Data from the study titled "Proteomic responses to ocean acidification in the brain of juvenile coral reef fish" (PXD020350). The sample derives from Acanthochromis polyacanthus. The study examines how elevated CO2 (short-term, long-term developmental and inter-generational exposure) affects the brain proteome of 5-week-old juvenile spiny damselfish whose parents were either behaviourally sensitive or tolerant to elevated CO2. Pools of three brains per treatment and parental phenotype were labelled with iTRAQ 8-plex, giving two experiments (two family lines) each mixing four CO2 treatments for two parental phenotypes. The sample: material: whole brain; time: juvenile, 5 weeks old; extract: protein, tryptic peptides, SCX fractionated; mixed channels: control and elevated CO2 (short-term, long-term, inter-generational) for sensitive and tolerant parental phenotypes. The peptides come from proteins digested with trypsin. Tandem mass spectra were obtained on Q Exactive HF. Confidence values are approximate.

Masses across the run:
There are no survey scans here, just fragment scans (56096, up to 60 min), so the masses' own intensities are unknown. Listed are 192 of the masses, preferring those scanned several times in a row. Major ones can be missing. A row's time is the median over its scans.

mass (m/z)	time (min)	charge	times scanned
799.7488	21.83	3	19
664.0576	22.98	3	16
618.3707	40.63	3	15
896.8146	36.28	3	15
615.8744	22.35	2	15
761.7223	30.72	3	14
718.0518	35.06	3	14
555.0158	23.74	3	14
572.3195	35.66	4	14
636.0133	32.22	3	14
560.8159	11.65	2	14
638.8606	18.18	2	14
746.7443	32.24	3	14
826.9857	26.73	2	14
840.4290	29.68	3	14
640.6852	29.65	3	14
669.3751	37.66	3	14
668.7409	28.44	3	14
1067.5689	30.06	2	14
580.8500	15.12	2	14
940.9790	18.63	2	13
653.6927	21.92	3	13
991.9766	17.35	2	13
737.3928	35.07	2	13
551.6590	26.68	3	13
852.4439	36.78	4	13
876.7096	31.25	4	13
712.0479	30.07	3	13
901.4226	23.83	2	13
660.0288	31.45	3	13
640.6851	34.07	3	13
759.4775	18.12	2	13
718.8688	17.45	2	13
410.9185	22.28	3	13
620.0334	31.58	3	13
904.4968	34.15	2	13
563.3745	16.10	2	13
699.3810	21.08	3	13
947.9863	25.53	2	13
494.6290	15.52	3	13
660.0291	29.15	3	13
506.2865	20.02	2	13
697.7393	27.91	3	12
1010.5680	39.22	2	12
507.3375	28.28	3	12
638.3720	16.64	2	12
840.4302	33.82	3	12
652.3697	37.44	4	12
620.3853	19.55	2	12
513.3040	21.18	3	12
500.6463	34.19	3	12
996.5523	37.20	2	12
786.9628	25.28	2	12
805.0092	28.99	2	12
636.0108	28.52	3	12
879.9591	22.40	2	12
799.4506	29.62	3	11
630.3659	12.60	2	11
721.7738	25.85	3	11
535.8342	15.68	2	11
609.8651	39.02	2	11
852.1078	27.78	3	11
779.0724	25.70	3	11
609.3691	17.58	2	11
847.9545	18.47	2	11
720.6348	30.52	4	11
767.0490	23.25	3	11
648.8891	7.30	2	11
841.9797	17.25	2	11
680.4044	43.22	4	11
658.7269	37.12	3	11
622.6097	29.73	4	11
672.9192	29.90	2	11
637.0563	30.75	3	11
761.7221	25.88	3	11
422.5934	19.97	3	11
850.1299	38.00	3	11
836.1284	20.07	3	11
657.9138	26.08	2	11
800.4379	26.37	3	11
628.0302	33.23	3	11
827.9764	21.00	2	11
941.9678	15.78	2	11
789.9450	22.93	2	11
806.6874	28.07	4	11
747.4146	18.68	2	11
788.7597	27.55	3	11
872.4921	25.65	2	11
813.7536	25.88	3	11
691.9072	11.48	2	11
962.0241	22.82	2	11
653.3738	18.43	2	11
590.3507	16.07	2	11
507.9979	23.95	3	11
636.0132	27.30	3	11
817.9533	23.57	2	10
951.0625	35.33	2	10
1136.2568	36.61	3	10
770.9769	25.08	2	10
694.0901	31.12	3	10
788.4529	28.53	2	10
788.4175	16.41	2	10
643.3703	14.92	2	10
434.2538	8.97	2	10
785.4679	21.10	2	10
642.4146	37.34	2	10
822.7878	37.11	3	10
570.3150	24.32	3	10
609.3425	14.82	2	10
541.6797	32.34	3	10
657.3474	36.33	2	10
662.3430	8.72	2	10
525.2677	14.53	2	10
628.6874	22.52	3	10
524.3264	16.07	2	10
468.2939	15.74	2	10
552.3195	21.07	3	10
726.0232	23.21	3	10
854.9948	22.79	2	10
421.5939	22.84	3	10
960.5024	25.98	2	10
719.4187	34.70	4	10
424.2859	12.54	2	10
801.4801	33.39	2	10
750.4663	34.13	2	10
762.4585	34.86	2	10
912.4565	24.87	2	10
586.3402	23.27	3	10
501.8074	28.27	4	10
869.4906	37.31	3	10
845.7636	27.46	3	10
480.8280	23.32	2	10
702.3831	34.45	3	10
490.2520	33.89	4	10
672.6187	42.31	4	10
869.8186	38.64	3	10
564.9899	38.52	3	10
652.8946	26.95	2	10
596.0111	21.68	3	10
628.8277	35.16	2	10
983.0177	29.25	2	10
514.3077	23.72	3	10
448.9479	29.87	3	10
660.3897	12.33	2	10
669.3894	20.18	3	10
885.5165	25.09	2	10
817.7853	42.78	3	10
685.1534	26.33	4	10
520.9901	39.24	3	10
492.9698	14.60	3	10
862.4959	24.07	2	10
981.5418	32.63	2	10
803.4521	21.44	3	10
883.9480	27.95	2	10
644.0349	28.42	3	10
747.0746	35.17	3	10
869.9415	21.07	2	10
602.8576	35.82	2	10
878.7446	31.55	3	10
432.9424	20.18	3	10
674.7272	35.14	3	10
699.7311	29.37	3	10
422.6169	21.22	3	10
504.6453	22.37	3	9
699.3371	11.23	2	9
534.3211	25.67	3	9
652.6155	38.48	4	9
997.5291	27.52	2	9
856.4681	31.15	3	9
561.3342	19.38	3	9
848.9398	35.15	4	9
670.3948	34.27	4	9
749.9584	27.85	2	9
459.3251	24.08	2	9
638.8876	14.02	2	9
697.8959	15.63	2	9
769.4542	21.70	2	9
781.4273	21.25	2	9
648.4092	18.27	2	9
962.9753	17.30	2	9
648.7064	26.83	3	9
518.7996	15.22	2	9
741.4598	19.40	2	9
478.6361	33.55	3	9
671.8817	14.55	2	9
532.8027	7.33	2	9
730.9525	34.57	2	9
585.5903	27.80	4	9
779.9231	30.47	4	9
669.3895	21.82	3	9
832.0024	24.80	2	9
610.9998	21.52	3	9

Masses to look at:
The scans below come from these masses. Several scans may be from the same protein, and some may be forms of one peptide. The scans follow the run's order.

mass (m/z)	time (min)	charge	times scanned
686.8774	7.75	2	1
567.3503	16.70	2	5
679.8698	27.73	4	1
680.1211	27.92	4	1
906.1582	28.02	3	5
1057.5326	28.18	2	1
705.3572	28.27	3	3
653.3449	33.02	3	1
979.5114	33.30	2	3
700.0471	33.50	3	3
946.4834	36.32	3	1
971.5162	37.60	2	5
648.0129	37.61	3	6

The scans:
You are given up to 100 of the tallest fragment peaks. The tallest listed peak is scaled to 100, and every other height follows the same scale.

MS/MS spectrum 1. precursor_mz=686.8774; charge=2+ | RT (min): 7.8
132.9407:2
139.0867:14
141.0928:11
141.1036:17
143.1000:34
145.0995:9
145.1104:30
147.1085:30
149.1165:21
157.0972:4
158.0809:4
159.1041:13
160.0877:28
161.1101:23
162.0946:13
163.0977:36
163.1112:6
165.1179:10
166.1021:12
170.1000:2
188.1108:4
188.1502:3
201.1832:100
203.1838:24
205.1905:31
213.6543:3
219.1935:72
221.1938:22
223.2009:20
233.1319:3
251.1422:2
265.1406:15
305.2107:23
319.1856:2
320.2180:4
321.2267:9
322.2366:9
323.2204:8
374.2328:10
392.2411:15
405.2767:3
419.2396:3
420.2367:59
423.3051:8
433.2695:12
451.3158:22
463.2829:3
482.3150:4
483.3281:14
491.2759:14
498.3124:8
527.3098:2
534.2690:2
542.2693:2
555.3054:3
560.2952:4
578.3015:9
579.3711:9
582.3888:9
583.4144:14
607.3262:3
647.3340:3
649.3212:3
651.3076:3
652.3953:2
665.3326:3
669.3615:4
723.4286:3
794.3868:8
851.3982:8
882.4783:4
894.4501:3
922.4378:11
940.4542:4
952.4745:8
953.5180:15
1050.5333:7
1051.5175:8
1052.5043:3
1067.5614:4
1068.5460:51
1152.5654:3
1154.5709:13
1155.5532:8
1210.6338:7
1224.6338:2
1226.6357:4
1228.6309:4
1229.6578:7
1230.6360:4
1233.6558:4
Shortlist:
1) [+304.2054]-DASSEGAK[+304.2054] - 0.99
From: Protein disulfide-isomerase (A0A3Q1E912)
Annotated peaks:
420.24  b1
305.21  intact tag
451.32  y1
392.24  a1
953.52  y7
491.28  b2
922.44  b7
579.37  y3
578.30  b3
851.40  b6
794.39  b5
882.48  y6
560.30  b3-H2O
647.33  b4-H2O
463.28  a2
665.33  b4

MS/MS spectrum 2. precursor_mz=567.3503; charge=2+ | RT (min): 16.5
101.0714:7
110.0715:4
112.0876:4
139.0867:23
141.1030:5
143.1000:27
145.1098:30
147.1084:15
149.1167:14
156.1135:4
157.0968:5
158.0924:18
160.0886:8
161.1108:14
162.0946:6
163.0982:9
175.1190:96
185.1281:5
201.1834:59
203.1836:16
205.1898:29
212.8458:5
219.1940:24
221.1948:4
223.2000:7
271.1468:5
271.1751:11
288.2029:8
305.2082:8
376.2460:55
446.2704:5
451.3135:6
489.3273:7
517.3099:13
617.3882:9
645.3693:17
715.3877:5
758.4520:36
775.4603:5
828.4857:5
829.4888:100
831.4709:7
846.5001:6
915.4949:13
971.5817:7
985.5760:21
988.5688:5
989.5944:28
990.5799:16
Shortlist:
1) [+304.2054]-ALQASALR - 0.99
From: Fructose-bisphosphate aldolase (A0A3Q1EBL1)
Annotated peaks:
175.12  y1
376.25  b1
758.45  y7
158.09  y1-NH3
645.37  y6
517.31  y5
271.18  y2-NH3
617.39  b3
288.20  y2
101.07  Imm-Q
489.33  b2
846.50  b6
828.49  b6-H2O
446.27  y4
775.46  b5
112.09  Imm-R-NH3

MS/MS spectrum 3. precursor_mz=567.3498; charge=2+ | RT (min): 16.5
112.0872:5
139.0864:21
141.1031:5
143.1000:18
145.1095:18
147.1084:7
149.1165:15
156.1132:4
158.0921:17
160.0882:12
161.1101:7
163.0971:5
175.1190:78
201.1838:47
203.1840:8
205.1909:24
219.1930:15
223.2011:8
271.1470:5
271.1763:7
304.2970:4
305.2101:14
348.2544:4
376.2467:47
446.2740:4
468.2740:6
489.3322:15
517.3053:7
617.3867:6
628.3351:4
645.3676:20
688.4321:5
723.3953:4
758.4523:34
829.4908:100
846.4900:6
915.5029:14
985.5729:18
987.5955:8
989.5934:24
Same precursor as scan 2 and at about the same time. The peaks in common include that scan's b2, b3, b6, y1, y4, y5, y6 and y7.
Shortlist:
1) [+304.2054]-ALQASALR - 0.99
From: Fructose-bisphosphate aldolase (A0A3Q1EBL1)
Annotated peaks:
175.12  y1
376.25  b1
758.45  y7
645.37  y6
158.09  y1-NH3
489.33  b2
305.21  intact tag
271.18  y2-NH3
517.31  y5
846.49  b6
617.39  b3
112.09  Imm-R-NH3
688.43  b4
446.27  y4
628.34  y6-NH3
348.25  a1

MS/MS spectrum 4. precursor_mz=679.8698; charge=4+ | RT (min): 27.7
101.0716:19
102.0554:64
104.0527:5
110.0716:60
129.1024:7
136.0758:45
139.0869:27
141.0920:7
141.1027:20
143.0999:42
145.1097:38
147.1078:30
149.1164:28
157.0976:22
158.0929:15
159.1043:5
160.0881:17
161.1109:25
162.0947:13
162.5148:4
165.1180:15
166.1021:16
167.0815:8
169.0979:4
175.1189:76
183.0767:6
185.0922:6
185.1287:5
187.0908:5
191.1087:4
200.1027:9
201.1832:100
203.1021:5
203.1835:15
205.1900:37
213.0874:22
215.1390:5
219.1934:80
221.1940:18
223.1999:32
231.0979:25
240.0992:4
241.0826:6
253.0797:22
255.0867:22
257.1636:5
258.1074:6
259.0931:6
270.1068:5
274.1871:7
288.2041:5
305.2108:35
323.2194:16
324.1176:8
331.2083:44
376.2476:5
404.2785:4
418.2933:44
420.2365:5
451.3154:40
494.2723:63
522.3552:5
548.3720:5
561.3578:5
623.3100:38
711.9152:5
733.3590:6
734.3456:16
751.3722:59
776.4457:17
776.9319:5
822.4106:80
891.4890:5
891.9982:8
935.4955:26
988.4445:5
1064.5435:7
Shortlist:
1) [+304.2054]-LGK[+304.2054]VDATEETELAQEYGVR - 0.99
From: Protein disulfide-isomerase (A0A3Q1E912)
Annotated peaks:
822.41  y7
175.12  y1
102.06  Imm-E
494.27  y4
751.37  y6
136.08  Imm-Y
418.29  b1
331.21  y3
623.31  y5
305.21  intact tag
935.50  y8
101.07  Imm-Q
776.45  b9++
734.35  y6-NH3
158.09  y1-NH3
892.00  b11++ isotope
1064.54  y9
274.19  y2
733.36  y6-H2O
891.49  b11++
561.36  b5++
711.92  b8++
257.16  y2-NH3

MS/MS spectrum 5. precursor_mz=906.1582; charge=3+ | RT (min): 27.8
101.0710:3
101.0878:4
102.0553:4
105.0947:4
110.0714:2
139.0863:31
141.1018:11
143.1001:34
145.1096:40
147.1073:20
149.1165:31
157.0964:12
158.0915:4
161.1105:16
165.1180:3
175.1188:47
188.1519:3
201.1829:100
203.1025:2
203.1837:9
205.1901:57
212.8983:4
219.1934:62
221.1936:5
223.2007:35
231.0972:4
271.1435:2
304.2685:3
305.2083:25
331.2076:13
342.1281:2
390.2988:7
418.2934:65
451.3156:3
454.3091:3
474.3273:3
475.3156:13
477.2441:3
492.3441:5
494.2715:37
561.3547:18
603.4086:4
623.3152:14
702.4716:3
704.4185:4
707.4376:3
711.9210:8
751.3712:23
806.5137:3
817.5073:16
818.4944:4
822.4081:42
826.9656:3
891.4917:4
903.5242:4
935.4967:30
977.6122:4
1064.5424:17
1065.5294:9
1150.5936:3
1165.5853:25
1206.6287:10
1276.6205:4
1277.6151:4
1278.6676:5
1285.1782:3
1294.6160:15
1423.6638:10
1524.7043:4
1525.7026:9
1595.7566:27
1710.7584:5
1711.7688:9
Same neutral mass as scan 4, in a different charge state and at about the same time. The peaks in common include scan 4's y1, y3, y4, y5, y6, y7, y8 and y9.
Shortlist:
1) [+304.2054]-LGK[+304.2054]VDATEETELAQEYGVR - 0.99
From: Protein disulfide-isomerase (A0A3Q1E912)
Annotated peaks:
418.29  b1
175.12  y1
822.41  y7
494.27  y4
935.50  y8
1595.76  y14
1165.59  y10
751.37  y6
561.35  b5++
1064.54  y9
1294.62  y11
623.32  y5
331.21  y3
475.32  b2
157.10  GV internal
1423.66  y12
1711.77  y15 isotope
711.92  b8++
390.30  a1
1710.76  y15
1277.62  y11-NH3
891.49  b11++
1276.62  y11-H2O
102.06  Imm-E
704.42  GK[+304.2054]VD internal
158.09  y1-NH3
1524.70  y13
231.10  TE internal
477.24  y4-NH3
101.07  Imm-Q
826.97  b10++
454.31  b3++
203.10  TE-CO internal

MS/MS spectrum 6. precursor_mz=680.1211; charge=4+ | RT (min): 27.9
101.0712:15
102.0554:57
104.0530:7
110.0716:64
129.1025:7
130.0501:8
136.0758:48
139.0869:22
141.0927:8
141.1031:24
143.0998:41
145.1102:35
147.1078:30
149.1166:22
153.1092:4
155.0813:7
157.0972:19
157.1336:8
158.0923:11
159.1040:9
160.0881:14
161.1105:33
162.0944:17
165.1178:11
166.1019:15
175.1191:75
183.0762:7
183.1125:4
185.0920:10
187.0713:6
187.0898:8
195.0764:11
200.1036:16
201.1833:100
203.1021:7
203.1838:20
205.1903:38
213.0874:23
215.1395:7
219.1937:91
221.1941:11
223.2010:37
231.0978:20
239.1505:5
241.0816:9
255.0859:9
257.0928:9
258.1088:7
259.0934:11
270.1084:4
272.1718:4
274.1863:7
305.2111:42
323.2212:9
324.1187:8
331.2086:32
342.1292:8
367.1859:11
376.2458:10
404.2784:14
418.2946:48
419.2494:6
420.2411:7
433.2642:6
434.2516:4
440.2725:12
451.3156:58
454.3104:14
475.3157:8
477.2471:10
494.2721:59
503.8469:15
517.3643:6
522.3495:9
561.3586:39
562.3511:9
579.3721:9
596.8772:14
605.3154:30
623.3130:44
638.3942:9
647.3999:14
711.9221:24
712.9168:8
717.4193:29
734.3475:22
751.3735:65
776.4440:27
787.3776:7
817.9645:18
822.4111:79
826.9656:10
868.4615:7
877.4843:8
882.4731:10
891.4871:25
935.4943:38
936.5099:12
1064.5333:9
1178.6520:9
Shortlist:
1) [+304.2054]-LGK[+304.2054]VDATEETELAQEYGVR isolated at M+1 - 0.99
From: Protein disulfide-isomerase (A0A3Q1E912)
Annotated peaks:
822.41  y7
175.12  y1
751.37  y6
494.27  y4
102.06  Imm-E
418.29  b1
136.08  Imm-Y
623.31  y5
305.21  intact tag
561.36  b5++
935.49  y8
331.21  y3
776.44  b9++
891.49  b11++
711.92  b8++
734.35  y6-NH3
817.96  b10-H2O++
101.07  Imm-Q
503.85  b4++
454.31  b3++
596.88  b6++
647.40  b7++
158.09  y1-NH3
367.19  y6-H2O++
826.97  b10++
477.25  y4-NH3
882.47  b11-H2O++
638.39  b7-H2O++
1064.53  y9
475.32  b2
274.19  y2

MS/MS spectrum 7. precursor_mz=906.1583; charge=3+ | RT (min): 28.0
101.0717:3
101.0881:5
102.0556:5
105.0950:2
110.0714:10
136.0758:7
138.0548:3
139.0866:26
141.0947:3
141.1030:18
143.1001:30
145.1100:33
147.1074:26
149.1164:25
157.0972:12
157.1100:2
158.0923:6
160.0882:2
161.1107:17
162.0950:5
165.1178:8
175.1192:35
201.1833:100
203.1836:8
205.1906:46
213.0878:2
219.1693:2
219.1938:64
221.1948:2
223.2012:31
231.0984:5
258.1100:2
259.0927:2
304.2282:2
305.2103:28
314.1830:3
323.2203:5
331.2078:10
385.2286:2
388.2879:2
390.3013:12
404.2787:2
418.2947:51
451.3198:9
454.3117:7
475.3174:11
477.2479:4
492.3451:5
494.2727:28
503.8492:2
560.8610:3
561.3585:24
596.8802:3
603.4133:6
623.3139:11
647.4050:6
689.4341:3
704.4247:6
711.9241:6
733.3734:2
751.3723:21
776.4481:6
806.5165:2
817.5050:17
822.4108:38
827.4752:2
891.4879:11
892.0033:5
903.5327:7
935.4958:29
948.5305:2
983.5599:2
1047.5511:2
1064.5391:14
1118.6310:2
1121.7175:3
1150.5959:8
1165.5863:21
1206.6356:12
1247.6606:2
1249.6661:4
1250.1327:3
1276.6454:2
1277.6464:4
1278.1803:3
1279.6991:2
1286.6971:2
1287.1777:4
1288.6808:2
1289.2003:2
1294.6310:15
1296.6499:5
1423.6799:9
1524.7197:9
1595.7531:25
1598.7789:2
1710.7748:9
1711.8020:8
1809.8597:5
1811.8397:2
Same precursor as scan 5 and at about the same time. The peaks in common include that scan's y8, y9, y10, y11, y12, y13, y14 and y15.
Shortlist:
1) [+304.2054]-LGK[+304.2054]VDATEETELAQEYGVR - 0.99
From: Protein disulfide-isomerase (A0A3Q1E912)
Annotated peaks:
418.29  b1
822.41  y7
175.12  y1
935.50  y8
305.21  intact tag
494.27  y4
1595.75  y14
561.36  b5++
1165.59  y10
751.37  y6
1294.63  y11
1064.54  y9
390.30  a1
623.31  y5
891.49  b11++
475.32  b2
331.21  y3
1423.68  y12
1524.72  y13
1710.77  y15
136.08  Imm-Y
454.31  b3++
704.42  GK[+304.2054]VD internal
776.45  b9++
711.92  b8++
647.41  b7++
158.09  y1-NH3
1809.86  y16
102.06  Imm-E
477.25  y4-NH3
101.07  Imm-Q
314.18  y3-NH3
596.88  b6++
1121.72  b5
733.37  y6-H2O
157.11  y1-H2O
503.85  b4++
983.56  b13++

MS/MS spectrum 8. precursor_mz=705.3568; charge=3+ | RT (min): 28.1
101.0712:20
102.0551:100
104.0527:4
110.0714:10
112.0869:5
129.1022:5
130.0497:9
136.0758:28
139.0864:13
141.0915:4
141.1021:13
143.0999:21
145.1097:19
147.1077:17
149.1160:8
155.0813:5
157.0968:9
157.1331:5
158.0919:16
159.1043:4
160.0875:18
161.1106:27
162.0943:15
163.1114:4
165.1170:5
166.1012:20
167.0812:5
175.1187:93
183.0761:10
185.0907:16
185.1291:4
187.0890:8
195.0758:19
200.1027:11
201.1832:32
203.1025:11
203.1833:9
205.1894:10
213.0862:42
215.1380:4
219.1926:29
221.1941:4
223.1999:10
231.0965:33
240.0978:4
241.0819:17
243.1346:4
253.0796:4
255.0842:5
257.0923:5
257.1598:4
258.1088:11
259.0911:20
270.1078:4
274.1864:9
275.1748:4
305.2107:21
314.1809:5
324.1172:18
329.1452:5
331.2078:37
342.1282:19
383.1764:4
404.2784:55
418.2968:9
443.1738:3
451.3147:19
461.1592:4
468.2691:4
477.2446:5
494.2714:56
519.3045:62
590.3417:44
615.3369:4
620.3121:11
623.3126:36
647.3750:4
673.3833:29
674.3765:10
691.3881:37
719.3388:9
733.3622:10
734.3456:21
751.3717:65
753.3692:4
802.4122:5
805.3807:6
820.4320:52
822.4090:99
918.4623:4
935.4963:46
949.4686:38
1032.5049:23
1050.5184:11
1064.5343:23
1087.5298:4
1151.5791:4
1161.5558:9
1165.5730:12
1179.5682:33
Compared with scan 4, this peptide measures about 602.40 Da lighter. Shared peaks include scan 4's y2, y3, y4, y5, y6, y7, y8 and y9.
Shortlist:
1) [+304.2054]-VDATEETELAQEYGVR - 0.99
From: Protein disulfide-isomerase (A0A3Q1E912)
Annotated peaks:
102.06  Imm-E
822.41  y7
175.12  y1
751.37  y6
519.30  b2
494.27  y4
404.28  b1
820.43  b5
935.50  y8
590.34  b3
213.09  TE-H2O internal
949.47  b6
691.39  b4
331.21  y3
623.31  y5
1179.57  b8
231.10  TE internal
673.38  b4-H2O
136.08  Imm-Y
1032.50  b7-H2O
1064.53  y9
734.35  y6-NH3
305.21  intact tag
259.09  EE internal
101.07  Imm-Q
241.08  EE-H2O internal
158.09  y1-NH3
1165.57  y10
1050.52  b7
258.11  QE internal
200.10  AQ internal
203.10  TE-CO internal
733.36  y6-H2O
274.19  y2
157.10  GV internal
1161.56  b8-H2O
805.38  y7-NH3
129.10  GV-CO internal
157.13  LA-CO internal
477.24  y4-NH3
802.41  b5-H2O
112.09  Imm-R-NH3
329.15  AQE internal
314.18  y3-NH3
918.46  y8-NH3
240.10  QE-H2O internal
243.13  EL internal
185.13  LA internal
215.14  EL-CO internal
257.16  y2-NH3

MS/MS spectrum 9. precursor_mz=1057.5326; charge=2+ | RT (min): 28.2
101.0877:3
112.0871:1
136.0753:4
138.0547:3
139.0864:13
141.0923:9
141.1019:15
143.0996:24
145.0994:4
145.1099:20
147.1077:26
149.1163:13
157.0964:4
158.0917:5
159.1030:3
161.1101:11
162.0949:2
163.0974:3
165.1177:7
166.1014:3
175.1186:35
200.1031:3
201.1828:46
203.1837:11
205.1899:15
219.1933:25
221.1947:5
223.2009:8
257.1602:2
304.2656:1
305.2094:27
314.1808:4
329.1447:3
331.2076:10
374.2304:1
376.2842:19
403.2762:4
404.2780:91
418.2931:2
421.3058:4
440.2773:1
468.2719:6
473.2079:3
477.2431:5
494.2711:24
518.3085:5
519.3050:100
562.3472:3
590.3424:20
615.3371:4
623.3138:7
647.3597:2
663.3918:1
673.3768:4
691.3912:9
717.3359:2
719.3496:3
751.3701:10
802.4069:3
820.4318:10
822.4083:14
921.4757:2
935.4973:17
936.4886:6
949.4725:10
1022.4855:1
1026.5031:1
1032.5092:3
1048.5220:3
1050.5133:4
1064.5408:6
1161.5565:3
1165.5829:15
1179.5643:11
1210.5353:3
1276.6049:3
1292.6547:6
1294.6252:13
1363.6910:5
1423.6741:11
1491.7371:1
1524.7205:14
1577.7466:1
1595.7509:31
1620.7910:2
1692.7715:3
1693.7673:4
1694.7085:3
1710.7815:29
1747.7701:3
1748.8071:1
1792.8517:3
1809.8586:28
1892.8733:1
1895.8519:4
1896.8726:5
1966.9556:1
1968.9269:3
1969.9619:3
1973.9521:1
The same neutral mass as scan 8, at another charge and at about the same time. The peaks in common include scan 8's y3, y4, y5, y6, y7, y8, y9 and y10.
Shortlist:
1) [+304.2054]-VDATEETELAQEYGVR - 0.99
From: Protein disulfide-isomerase (A0A3Q1E912)
Annotated peaks:
519.31  b2
404.28  b1
175.12  y1
1595.75  y14
1710.78  y15
305.21  intact tag
494.27  y4
590.34  b3
376.28  a1
935.50  y8
1165.58  y10
822.41  y7
1524.72  y13
1294.63  y11
1423.67  y12
1179.56  b8
949.47  b6
820.43  b5
331.21  y3
751.37  y6
691.39  b4
623.31  y5
1292.65  b9
1064.54  y9
158.09  y1-NH3
477.24  y4-NH3
1363.69  b10
1693.77  y15-NH3
157.10  GV internal
314.18  y3-NH3
1050.51  b7
136.08  Imm-Y
673.38  b4-H2O
1048.52  prec-H2O++
1032.51  b7-H2O
200.10  AQ internal
1276.60  y11-H2O
1692.77  y15-H2O
562.35  a3
1161.56  b8-H2O
329.14  AQE internal
257.16  y2-NH3
1620.79  b12
921.48  a6
112.09  Imm-R-NH3
1491.74  b11
663.39  a4
1577.75  y14-H2O

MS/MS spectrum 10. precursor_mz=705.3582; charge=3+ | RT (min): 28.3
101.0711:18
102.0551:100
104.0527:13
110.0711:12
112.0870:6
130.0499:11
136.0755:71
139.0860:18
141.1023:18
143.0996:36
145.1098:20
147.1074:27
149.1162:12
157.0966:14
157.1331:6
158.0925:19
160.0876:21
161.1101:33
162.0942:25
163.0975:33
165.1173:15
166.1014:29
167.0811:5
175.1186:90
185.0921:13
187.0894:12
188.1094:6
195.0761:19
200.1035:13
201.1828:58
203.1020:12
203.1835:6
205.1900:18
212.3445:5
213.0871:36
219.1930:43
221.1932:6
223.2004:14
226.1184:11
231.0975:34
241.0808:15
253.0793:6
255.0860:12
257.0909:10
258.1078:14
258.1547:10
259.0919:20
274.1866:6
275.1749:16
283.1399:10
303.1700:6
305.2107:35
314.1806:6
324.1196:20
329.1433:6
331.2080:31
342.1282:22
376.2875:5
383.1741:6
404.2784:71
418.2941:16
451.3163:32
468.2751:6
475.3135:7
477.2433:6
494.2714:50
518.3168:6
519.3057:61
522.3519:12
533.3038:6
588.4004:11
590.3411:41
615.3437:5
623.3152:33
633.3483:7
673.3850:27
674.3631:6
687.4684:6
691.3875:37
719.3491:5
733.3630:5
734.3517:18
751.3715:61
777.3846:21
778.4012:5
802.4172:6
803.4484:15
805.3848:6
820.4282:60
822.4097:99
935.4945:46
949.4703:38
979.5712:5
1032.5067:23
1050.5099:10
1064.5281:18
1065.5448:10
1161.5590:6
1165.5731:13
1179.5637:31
Same neutral mass as scan 9, at another charge and at about the same time. The peaks in common include scan 9's y3, y4, y5, y6, y7, y8, y9 and y10.
Shortlist:
1) [+304.2054]-VDATEETELAQEYGVR - 0.99
From: Protein disulfide-isomerase (A0A3Q1E912)
Annotated peaks:
102.06  Imm-E
822.41  y7
175.12  y1
136.08  Imm-Y
404.28  b1
519.31  b2
751.37  y6
820.43  b5
494.27  y4
935.49  y8
590.34  b3
949.47  b6
691.39  b4
213.09  TE-H2O internal
305.21  intact tag
231.10  TE internal
623.32  y5
331.21  y3
1179.56  b8
673.39  b4-H2O
1032.51  b7-H2O
259.09  EE internal
158.09  y1-NH3
1064.53  y9
101.07  Imm-Q
734.35  y6-NH3
241.08  EE-H2O internal
258.11  QE internal
157.10  GV internal
200.10  AQ internal
1165.57  y10
203.10  TE-CO internal
1050.51  b7
314.18  y3-NH3
805.38  y7-NH3
802.42  b5-H2O
274.19  y2
477.24  y4-NH3
1161.56  b8-H2O
112.09  Imm-R-NH3
329.14  AQE internal
376.29  a1
733.36  y6-H2O

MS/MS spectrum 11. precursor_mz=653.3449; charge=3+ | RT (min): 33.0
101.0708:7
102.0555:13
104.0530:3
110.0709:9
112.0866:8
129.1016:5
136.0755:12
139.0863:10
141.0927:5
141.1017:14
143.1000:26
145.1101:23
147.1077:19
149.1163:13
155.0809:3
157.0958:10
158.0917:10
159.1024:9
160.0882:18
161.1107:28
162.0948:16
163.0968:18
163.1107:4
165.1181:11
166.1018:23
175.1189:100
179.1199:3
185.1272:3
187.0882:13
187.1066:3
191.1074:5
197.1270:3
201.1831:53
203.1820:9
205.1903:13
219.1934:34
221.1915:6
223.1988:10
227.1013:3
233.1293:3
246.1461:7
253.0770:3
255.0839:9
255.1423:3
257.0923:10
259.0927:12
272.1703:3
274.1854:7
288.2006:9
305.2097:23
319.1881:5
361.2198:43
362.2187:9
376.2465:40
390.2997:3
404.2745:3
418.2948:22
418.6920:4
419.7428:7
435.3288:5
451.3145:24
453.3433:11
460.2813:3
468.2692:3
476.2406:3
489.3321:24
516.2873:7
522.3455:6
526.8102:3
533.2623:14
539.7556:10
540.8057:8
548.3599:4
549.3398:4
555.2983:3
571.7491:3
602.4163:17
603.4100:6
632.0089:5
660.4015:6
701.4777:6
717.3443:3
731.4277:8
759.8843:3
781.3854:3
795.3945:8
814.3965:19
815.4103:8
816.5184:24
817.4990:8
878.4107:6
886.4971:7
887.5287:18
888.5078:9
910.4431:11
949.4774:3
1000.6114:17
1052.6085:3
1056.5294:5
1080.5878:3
Shortlist:
1) [+304.2054]-YSPEEVAM[+15.9949]ATVTALR - 0.98
From: Fructose-bisphosphate aldolase (A0A3Q1EBL1)
Annotated peaks:
175.12  y1
305.21  intact tag
136.08  Imm-Y
910.44  b5
158.09  y1-NH3
288.20  y2
731.43  y7
112.09  Imm-R-NH3
516.29  y10-NH3++
660.40  y6
632.01  prec-CH4SO+++
468.27  b1
460.28  y4
555.30  b2
104.05  Imm-M
781.39  b4

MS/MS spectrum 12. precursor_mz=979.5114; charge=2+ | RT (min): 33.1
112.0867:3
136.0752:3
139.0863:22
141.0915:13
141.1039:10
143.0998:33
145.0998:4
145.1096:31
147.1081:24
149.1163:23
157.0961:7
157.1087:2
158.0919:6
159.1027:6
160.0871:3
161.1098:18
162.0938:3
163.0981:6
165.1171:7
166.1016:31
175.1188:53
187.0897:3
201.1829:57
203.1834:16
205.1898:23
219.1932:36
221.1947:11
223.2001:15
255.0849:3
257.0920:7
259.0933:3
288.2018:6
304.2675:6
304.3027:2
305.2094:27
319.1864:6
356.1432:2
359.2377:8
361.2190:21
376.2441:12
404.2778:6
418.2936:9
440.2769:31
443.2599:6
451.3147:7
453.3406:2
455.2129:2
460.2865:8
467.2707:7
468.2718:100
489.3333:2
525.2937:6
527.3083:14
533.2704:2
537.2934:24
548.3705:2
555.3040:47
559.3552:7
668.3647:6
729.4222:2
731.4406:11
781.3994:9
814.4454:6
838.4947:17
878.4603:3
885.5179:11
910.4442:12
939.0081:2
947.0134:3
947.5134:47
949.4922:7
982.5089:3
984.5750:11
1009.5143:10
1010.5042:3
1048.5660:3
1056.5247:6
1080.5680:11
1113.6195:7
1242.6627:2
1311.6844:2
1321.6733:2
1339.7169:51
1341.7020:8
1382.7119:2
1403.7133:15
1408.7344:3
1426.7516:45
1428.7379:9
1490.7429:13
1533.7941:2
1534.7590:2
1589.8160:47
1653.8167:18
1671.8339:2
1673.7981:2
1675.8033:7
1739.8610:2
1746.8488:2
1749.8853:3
Same neutral mass as scan 11, at another charge and at about the same time. The peaks in common include that scan's b1, b2, b4, b5, y1, y2, y4 and y7.
Shortlist:
1) [+304.2054]-YSPEEVAM[+15.9949]ATVTALR - 0.99
From: Fructose-bisphosphate aldolase (A0A3Q1EBL1)
Annotated peaks:
468.27  b1
175.12  y1
1339.72  y13-CH4SO
947.51  prec-CH4SO++
555.30  b2
1426.75  y14-CH4SO
440.28  a1
305.21  intact tag
537.29  b2-H2O
1403.71  y13
527.31  a2
1490.74  y14
910.44  b5
984.58  y10-CH4SO
731.44  y7
1009.51  b6
781.40  b4
460.29  y4
359.24  y3
1113.62  y11-CH4SO
559.36  y5
288.20  y2
443.26  y4-NH3
158.09  y1-NH3
878.46  y8
136.08  Imm-Y
1048.57  y10
112.09  Imm-R-NH3
1242.66  y12-CH4SO
356.14  PEE internal
455.21  PEEV internal
157.11  y1-H2O

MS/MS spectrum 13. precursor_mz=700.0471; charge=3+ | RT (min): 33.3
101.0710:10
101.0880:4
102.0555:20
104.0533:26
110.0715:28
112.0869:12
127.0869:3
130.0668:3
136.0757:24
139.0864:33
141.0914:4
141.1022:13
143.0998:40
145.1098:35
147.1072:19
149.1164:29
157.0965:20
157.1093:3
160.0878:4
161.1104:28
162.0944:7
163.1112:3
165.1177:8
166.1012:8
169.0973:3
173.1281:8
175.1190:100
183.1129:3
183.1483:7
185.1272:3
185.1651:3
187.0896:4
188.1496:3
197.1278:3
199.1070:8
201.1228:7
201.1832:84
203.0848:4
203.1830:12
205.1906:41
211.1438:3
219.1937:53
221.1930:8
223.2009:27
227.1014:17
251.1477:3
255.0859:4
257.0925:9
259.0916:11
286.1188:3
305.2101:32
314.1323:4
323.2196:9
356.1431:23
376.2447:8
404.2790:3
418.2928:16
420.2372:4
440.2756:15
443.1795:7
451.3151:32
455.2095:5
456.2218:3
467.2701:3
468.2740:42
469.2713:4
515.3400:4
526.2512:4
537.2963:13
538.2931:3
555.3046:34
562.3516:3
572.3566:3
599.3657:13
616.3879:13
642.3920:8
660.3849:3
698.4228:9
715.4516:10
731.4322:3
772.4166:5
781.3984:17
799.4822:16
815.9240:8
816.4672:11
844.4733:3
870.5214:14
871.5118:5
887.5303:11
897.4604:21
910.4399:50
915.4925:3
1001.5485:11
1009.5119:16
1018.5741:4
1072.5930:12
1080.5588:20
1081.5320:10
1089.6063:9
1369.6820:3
Against scan 11, this peptide measures about 140.11 Da heavier. Shared peaks include scan 11's b1, b2, b4, b5 and y1.
Shortlist:
1) [+304.2054]-YSPEEVAMATVTALRR - 0.99
From: Fructose-bisphosphate aldolase (A0A3Q1EBL1)
Annotated peaks:
175.12  y1
910.44  b5
468.27  b1
555.30  b2
305.21  intact tag
104.05  Imm-M
136.08  Imm-Y
356.14  PEE internal
1080.56  b7
102.06  Imm-E
781.40  b4
799.48  y7-NH3
1009.51  b6
440.28  a1
870.52  y8-NH3
537.30  b2-H2O
599.37  y5-NH3
616.39  y5
112.09  Imm-R-NH3
1072.59  y10-NH3
887.53  y8
1001.55  y9-NH3
715.45  y6
698.42  y6-NH3
1089.61  y10
815.92  y15++
455.21  PEEV internal
772.42  y14++
515.34  y4
1018.57  y9
526.25  PEEVA internal
314.13  SPE internal
157.11  y1-H2O

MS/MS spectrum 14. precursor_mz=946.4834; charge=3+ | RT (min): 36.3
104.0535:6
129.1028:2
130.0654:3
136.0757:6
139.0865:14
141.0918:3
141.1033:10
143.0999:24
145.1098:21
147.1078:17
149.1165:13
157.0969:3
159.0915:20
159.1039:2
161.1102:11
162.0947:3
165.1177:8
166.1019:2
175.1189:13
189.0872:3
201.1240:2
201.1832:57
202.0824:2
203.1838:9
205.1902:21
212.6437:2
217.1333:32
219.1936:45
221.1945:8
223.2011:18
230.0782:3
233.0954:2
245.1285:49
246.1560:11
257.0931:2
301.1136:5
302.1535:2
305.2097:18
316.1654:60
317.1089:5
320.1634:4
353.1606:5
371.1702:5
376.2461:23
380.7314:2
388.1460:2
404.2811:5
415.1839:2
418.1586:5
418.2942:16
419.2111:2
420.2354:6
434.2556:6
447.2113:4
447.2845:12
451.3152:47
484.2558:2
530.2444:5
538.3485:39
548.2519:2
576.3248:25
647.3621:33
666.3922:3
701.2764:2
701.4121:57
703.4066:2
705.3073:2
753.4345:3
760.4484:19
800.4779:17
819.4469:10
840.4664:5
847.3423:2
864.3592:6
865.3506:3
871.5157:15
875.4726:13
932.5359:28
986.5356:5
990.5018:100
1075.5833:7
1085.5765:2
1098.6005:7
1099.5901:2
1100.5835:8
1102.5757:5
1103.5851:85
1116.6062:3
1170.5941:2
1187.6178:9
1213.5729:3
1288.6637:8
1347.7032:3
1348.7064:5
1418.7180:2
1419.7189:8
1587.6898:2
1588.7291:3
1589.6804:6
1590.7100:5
Shortlist:
1) [+304.2054]-AAEAIDDIPFAMTSNDAVYSK[+304.2054] - 0.99
From: Protein disulfide-isomerase (A0A3Q1E912)
Annotated peaks:
990.50  b7
1103.59  b8
316.17  PFA internal
701.41  y3
245.13  PF internal
451.32  y1
538.35  y2
647.36  b4
217.13  PF-CO internal
576.32  b3
376.25  b1
760.45  b5
305.21  intact tag
800.48  y4
871.52  y5
875.47  b6
447.28  b2
1187.62  y8
1419.72  y10
1100.58  y7
1288.66  y9
1075.58  a8
136.08  Imm-Y
104.05  Imm-M
986.54  y6
301.11  NDA internal
317.11  SND internal
230.08  ND internal
189.09  TS internal
1347.70  b10
202.08  SN internal
1170.59  y8-NH3
233.10  MT internal
548.25  PFAMT internal
1085.58  b8-H2O
388.15  SNDA internal

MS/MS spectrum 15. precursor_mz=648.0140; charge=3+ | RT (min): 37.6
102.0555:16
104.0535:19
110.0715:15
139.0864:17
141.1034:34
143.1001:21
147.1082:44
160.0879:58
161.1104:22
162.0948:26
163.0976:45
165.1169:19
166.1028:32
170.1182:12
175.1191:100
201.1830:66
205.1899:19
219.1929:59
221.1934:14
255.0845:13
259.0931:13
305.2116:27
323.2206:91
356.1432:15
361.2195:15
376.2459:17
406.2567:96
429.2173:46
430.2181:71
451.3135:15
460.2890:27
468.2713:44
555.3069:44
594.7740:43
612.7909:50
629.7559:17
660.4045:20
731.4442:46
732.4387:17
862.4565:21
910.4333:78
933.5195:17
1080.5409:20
Compared with scan 12, the neutral mass is about 15.99 Da lighter. The peaks in common include scan 12's b1, b2, b5, y1, y4 and y7.
Shortlist:
1) [+304.2054]-YSPEEVAMATVTALR - 0.99
From: Fructose-bisphosphate aldolase (A0A3Q1EBL1)
Annotated peaks:
175.12  y1
910.43  b5
731.44  y7
555.31  b2
468.27  b1
305.21  intact tag
460.29  y4
1080.54  b7
660.40  y6
104.05  Imm-M
933.52  y9
102.06  Imm-E
356.14  PEE internal

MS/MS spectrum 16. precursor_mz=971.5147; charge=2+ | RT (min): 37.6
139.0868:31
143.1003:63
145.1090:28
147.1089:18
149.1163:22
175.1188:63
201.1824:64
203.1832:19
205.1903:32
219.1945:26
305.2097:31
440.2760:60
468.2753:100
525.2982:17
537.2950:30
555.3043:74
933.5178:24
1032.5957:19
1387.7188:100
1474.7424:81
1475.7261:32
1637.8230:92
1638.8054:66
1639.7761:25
Same neutral mass as scan 15, in a different charge state and at about the same time. The peaks in common include that scan's b1, b2, y1 and y9.
Shortlist:
1) [+304.2054]-YSPEEVAMATVTALR - 0.90
From: Fructose-bisphosphate aldolase (A0A3Q1EBL1)
Annotated peaks:
468.28  b1
1387.72  y13
1474.74  y14
555.30  b2
175.12  y1
440.28  a1
305.21  intact tag
537.30  b2-H2O
933.52  y9
1032.60  y10

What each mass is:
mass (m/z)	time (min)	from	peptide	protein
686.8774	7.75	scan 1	[+304.2054]-DASSEGAK[+304.2054]	Protein disulfide-isomerase (A0A3Q1E912)
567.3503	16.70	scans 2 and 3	[+304.2054]-ALQASALR	Fructose-bisphosphate aldolase (A0A3Q1EBL1)
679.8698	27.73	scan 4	[+304.2054]-LGK[+304.2054]VDATEETELAQEYGVR	Protein disulfide-isomerase (A0A3Q1E912)
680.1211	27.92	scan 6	[+304.2054]-LGK[+304.2054]VDATEETELAQEYGVR isolated at M+1	Protein disulfide-isomerase (A0A3Q1E912)
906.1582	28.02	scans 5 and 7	[+304.2054]-LGK[+304.2054]VDATEETELAQEYGVR	Protein disulfide-isomerase (A0A3Q1E912)
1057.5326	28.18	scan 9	[+304.2054]-VDATEETELAQEYGVR	Protein disulfide-isomerase (A0A3Q1E912)
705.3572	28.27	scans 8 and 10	[+304.2054]-VDATEETELAQEYGVR	Protein disulfide-isomerase (A0A3Q1E912)
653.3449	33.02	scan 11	[+304.2054]-YSPEEVAM[+15.9949]ATVTALR	Fructose-bisphosphate aldolase (A0A3Q1EBL1)
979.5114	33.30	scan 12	[+304.2054]-YSPEEVAM[+15.9949]ATVTALR	Fructose-bisphosphate aldolase (A0A3Q1EBL1)
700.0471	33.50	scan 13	[+304.2054]-YSPEEVAMATVTALRR	Fructose-bisphosphate aldolase (A0A3Q1EBL1)
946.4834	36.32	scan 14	[+304.2054]-AAEAIDDIPFAMTSNDAVYSK[+304.2054]	Protein disulfide-isomerase (A0A3Q1E912)
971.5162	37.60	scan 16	[+304.2054]-YSPEEVAMATVTALR	Fructose-bisphosphate aldolase (A0A3Q1EBL1)
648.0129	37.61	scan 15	[+304.2054]-YSPEEVAMATVTALR	Fructose-bisphosphate aldolase (A0A3Q1EBL1)

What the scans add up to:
- Scans 1, 4, 5, 6, 7, 8, 9, 10 and 14: 4 peptides of Protein disulfide-isomerase (A0A3Q1E912). These scans cover residues 78-96, 162-169 and 174-194 of its 513 residues.
- Scans 2, 3, 11, 12, 13, 15 and 16: 3 peptides of Fructose-bisphosphate aldolase (A0A3Q1EBL1). These scans cover residues 244-259 and 305-312 of its 360 residues.